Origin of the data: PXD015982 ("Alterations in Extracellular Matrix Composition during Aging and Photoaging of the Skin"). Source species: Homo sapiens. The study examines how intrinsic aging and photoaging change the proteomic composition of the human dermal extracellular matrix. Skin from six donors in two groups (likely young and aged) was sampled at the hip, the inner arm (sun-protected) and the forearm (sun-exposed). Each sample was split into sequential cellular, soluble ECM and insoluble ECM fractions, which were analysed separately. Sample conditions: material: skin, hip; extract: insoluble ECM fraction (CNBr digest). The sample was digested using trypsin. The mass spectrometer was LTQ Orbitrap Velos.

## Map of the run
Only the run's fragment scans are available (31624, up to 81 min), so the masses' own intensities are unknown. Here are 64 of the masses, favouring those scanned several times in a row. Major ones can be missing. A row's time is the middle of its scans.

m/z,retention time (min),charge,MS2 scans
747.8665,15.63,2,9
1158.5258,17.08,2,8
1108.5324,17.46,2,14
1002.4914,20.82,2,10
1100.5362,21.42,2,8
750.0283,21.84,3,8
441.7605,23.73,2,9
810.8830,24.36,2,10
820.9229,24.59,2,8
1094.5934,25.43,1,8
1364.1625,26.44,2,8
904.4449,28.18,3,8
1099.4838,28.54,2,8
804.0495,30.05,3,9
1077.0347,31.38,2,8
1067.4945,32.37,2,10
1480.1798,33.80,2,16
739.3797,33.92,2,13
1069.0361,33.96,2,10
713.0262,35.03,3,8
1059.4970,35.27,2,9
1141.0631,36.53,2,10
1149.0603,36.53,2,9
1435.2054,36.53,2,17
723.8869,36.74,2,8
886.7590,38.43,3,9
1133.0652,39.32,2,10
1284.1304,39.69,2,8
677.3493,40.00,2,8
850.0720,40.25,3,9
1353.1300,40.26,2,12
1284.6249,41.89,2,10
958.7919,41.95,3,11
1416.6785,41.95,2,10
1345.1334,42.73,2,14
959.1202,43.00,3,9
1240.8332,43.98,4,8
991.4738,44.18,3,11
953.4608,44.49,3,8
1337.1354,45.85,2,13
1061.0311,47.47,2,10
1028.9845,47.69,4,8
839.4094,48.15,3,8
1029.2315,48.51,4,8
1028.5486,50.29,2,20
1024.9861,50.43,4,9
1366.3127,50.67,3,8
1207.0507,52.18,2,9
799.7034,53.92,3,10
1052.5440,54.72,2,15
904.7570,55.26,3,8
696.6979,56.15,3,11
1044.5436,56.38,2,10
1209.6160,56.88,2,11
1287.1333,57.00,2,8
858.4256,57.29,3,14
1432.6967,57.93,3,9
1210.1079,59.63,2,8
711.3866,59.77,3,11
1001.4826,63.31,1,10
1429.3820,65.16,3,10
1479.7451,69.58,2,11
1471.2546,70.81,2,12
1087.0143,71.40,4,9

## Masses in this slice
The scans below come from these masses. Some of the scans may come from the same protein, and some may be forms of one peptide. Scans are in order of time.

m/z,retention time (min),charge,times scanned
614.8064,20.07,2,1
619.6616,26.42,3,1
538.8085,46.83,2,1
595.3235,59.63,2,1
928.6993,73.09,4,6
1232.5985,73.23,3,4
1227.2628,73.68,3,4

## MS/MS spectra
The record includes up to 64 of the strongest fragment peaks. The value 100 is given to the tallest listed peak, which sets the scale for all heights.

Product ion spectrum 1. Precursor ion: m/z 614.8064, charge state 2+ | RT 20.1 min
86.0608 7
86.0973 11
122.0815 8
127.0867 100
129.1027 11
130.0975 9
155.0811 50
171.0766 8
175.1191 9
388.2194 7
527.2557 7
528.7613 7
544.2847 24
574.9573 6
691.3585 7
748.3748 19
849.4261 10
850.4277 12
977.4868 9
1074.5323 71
Interpretation: GPPGATGFPGSAGR
Posterior probability: 99%
Identified fragments: {"175.1191": "y1", "544.2847": "y6", "691.3585": "y7", "748.3748": "y8", "849.4261": "y9", "977.4868": "y11", "1074.5323": "y12", "155.0811": "b2", "527.2557": "y6-NH3", "528.7613": "y12-H2O(2+)", "127.0867": "a2"}

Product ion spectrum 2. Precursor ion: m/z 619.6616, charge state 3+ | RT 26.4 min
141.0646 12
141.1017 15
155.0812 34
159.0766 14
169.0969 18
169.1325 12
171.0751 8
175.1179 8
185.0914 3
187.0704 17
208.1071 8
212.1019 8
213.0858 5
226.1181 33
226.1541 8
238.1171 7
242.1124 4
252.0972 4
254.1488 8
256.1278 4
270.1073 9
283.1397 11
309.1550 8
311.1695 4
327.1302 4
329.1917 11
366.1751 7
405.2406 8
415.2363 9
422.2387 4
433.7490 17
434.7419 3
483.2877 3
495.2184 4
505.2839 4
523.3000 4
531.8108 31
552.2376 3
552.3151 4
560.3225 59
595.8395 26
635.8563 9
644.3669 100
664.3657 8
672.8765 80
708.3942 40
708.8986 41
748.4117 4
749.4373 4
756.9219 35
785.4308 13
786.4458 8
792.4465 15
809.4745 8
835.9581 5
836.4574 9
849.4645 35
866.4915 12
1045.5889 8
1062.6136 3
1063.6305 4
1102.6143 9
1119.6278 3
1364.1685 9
Interpretation: unidentified

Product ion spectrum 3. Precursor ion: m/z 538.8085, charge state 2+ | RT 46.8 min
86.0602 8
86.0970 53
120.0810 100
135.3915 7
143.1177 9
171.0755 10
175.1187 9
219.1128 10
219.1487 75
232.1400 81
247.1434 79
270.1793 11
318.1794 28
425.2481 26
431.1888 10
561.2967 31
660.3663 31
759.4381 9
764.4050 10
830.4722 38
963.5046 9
Interpretation: VFAVVITDGR
Posterior probability: 99%
Identified fragments: {"175.1187": "y1", "232.1400": "y2", "561.2967": "y5", "660.3663": "y6", "759.4381": "y7", "830.4722": "y8", "247.1434": "b2", "318.1794": "b3", "431.1888": "y4-NH3", "219.1487": "a2", "219.1128": "internal FA", "270.1793": "internal AVV", "86.0970": "L/I immonium", "120.0810": "F immonium"}

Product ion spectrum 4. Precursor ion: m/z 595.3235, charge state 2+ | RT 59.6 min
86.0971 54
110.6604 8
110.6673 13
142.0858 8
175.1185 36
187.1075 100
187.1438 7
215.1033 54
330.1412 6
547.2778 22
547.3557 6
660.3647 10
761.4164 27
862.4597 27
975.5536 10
Interpretation: DVLTTLSLGDR
Posterior probability: 99%
Identified fragments: {"175.1185": "y1", "547.2778": "y5", "660.3647": "y6", "761.4164": "y7", "862.4597": "y8", "975.5536": "y9", "215.1033": "b2", "330.1412": "y3-NH3", "187.1075": "a2", "86.0971": "L/I immonium"}

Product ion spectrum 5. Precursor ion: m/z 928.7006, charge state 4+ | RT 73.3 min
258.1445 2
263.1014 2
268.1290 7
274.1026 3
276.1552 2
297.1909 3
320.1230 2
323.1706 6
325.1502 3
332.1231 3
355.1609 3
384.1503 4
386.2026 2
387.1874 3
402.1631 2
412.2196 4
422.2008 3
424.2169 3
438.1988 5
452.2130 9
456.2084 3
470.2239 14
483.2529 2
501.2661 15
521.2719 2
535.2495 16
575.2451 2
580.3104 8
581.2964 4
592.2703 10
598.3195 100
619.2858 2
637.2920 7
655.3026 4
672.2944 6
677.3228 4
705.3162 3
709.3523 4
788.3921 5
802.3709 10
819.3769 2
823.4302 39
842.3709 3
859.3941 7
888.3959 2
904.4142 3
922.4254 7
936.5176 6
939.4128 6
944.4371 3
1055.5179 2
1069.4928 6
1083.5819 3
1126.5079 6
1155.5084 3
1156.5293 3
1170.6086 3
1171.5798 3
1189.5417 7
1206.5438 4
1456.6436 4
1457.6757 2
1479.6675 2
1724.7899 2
Interpretation: TGDAGPVGP[+15.9949]PGP[+15.9949]PGPP[+15.9949]GPP[+15.9949]GPPSAGFDFSFLPQPPQEK
Posterior probability: 10%
Other contenders: TGDAGPVGPP[+15.9949]GP[+15.9949]PGPP[+15.9949]GP[+15.9949]PGPPSAGFDFSFLPQPPQEK 10%; TGDAGPVGP[+15.9949]PGPP[+15.9949]GPP[+15.9949]GP[+15.9949]PGPPSAGFDFSFLPQPPQEK 10%
Localization is not certain.
Identified fragments (best match): {"276.1552": "y2", "501.2661": "y4", "598.3195": "y5", "823.4302": "y7", "412.2196": "y7(2+)", "936.5176": "y8", "1083.5819": "y9", "1170.6086": "y10", "274.1026": "b3", "402.1631": "b5", "655.3026": "b8", "922.4254": "b11", "1189.5417": "b14", "258.1445": "y2-H2O", "386.2026": "y3-H2O", "387.1874": "y3-NH3", "483.2529": "y4-H2O", "580.3104": "y5-H2O", "581.2964": "y5-NH3", "709.3523": "y6-NH3", "384.1503": "b5-H2O", "637.2920": "b8-H2O", "904.4142": "b11-H2O", "263.1014": "internal FD", "268.1290": "internal GP[+15.9949]P", "320.1230": "internal GFD", "323.1706": "internal PQP", "325.1502": "internal GP[+15.9949]PG", "355.1609": "internal PQE", "422.2008": "internal PGP[+15.9949]PG", "438.1988": "internal P[+15.9949]GPP[+15.9949]G", "452.2130": "internal PPQE", "521.2719": "internal PVGP[+15.9949]PG", "535.2495": "internal P[+15.9949]PGP[+15.9949]PG", "575.2451": "internal PSAGFD", "677.3228": "internal PQPPQE"}

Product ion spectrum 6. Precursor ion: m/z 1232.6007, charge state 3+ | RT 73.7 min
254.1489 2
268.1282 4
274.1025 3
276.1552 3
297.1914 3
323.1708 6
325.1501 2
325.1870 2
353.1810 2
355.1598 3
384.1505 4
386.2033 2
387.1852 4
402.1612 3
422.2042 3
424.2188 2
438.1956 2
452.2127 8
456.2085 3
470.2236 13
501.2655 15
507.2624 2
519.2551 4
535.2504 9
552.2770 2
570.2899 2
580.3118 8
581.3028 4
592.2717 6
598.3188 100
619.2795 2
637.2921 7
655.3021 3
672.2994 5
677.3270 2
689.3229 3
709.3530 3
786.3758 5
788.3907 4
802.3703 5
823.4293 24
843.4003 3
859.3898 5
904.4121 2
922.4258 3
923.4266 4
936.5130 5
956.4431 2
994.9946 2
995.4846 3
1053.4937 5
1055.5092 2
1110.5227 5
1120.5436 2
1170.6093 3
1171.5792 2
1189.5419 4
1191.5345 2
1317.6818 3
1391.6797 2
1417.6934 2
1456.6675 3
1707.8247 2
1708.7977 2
Interpretation: TGDAGPVGPP[+15.9949]GPP[+15.9949]GPP[+15.9949]GPPGPPSAGFDFSFLPQPPQEK
Posterior probability: 35%
Identified fragments: {"276.1552": "y2", "501.2655": "y4", "598.3188": "y5", "823.4293": "y7", "936.5130": "y8", "1170.6093": "y10", "1317.6818": "y11", "994.9946": "y18(2+)", "1120.5436": "y21(2+)", "274.1025": "b3", "402.1612": "b5", "655.3021": "b8", "922.4258": "b11", "1189.5419": "b14", "1456.6675": "b17", "386.2033": "y3-H2O", "387.1852": "y3-NH3", "580.3118": "y5-H2O", "709.3530": "y6-NH3", "384.1505": "b5-H2O", "637.2921": "b8-H2O", "904.4121": "b11-H2O", "254.1489": "internal GPV", "268.1282": "internal GPP[+15.9949]", "323.1708": "internal PQP", "325.1501": "internal GPP[+15.9949]G", "325.1870": "internal AGPV", "353.1810": "internal PPSA", "355.1598": "internal PQE", "422.2042": "internal P[+15.9949]GPPG", "438.1956": "internal P[+15.9949]GPP[+15.9949]G", "452.2127": "internal PPQE", "519.2551": "internal PP[+15.9949]GPPG", "535.2504": "internal PP[+15.9949]GPP[+15.9949]G", "677.3270": "internal PQPPQE"}

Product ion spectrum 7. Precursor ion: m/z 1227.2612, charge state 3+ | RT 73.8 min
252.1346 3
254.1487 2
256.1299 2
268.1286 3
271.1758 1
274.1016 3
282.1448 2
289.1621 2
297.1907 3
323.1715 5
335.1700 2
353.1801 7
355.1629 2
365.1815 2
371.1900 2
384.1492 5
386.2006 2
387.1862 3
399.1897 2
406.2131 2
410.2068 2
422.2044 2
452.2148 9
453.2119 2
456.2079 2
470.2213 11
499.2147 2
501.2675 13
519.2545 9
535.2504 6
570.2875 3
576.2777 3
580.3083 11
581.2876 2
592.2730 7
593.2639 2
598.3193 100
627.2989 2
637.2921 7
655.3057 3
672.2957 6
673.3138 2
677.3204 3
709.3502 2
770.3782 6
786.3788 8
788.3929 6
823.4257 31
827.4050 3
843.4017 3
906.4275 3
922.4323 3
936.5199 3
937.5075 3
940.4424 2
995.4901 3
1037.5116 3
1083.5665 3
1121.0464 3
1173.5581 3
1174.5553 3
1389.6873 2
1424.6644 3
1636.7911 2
Interpretation: TGDAGPVGPPGPP[+15.9949]GPPGPP[+15.9949]GPPSAGFDFSFLPQPPQEK
Posterior probability: 10%
Other contenders: TGDAGPVGPP[+15.9949]GPPGPPGPP[+15.9949]GPPSAGFDFSFLPQPPQEK 10%; TGDAGPVGPPGPP[+15.9949]GPP[+15.9949]GPPGPPSAGFDFSFLPQPPQEK 5%
Localization is not certain.
Identified fragments (best match): {"501.2675": "y4", "598.3193": "y5", "823.4257": "y7", "936.5199": "y8", "1083.5665": "y9", "1636.7911": "y14", "274.1016": "b3", "499.2147": "b6", "655.3057": "b8", "906.4275": "b11", "1173.5581": "b14", "1424.6644": "b17", "386.2006": "y3-H2O", "387.1862": "y3-NH3", "580.3083": "y5-H2O", "581.2876": "y5-NH3", "709.3502": "y6-NH3", "384.1492": "b5-H2O", "637.2921": "b8-H2O", "252.1346": "internal GPP", "254.1487": "internal GPV", "256.1299": "internal PSA", "268.1286": "internal GPP[+15.9949]", "282.1448": "internal PPS", "323.1715": "internal PQP", "353.1801": "internal PPSA", "355.1629": "internal PQE", "365.1815": "internal PGPP[+15.9949]", "422.2044": "internal PGPP[+15.9949]G", "452.2148": "internal PPQE", "519.2545": "internal PPGPP[+15.9949]G", "677.3204": "internal PQPPQE", "1174.5553": "b14 iso1"}

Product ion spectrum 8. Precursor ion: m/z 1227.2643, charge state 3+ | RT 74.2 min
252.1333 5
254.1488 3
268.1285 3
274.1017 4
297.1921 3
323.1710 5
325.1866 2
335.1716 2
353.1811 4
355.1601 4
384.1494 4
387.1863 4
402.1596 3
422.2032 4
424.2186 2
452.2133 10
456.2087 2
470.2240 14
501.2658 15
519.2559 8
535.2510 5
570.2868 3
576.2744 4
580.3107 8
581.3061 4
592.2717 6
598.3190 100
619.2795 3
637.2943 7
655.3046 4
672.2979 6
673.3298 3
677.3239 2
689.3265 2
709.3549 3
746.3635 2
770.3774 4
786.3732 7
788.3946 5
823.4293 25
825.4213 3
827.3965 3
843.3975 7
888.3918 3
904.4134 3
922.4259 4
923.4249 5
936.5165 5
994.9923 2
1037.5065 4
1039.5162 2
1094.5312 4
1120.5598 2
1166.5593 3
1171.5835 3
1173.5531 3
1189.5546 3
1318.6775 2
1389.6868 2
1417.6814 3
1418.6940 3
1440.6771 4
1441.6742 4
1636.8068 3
Interpretation: TGDAGPVGPP[+15.9949]GPPGPP[+15.9949]GPPGPPSAGFDFSFLPQPPQEK
Posterior probability: 20%
Other contenders: TGDAGPVGPP[+15.9949]GPP[+15.9949]GPPGPPGPPSAGFDFSFLPQPPQEK 10%
Localization is not certain.
Identified fragments (best match): {"501.2658": "y4", "598.3190": "y5", "823.4293": "y7", "936.5165": "y8", "1636.8068": "y14", "994.9923": "y18(2+)", "1120.5598": "y21(2+)", "274.1017": "b3", "402.1596": "b5", "655.3046": "b8", "922.4259": "b11", "1173.5531": "b14", "1440.6771": "b17", "387.1863": "y3-NH3", "580.3107": "y5-H2O", "709.3549": "y6-NH3", "384.1494": "b5-H2O", "637.2943": "b8-H2O", "904.4134": "b11-H2O", "252.1333": "internal GPP", "254.1488": "internal GPV", "268.1285": "internal GPP[+15.9949]", "323.1710": "internal PQP", "325.1866": "internal AGPV", "353.1811": "internal PPSA", "355.1601": "internal PQE", "422.2032": "internal P[+15.9949]GPPG", "452.2133": "internal PPQE", "519.2559": "internal PP[+15.9949]GPPG", "677.3239": "internal PQPPQE", "1441.6742": "b17 iso1"}

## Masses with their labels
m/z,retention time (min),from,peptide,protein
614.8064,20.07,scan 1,GPPGATGFPGSAGR,COL5A2
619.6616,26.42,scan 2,unknown,-
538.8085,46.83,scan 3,VFAVVITDGR,COL6A2
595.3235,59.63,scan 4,DVLTTLSLGDR,COL6A2
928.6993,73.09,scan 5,TGDAGPVGP[+15.9949]PGP[+15.9949]PGPP[+15.9949]GPP[+15.9949]GPPSAGFDFSFLPQPPQEK (only a guess),"COL1A1, if the peptide is right"
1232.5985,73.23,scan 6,TGDAGPVGPP[+15.9949]GPP[+15.9949]GPP[+15.9949]GPPGPPSAGFDFSFLPQPPQEK (only a guess),"COL1A1, if the peptide is right"
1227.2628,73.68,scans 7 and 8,TGDAGPVGPP[+15.9949]GPPGPP[+15.9949]GPPGPPSAGFDFSFLPQPPQEK (only a guess),"COL1A1, if the peptide is right"

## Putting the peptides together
- Scans 3 and 4: 2 peptides of Collagen alpha-2(VI) chain (COL6A2, P12110). These scans cover residues 725-734 and 983-993 of its 1019 residues.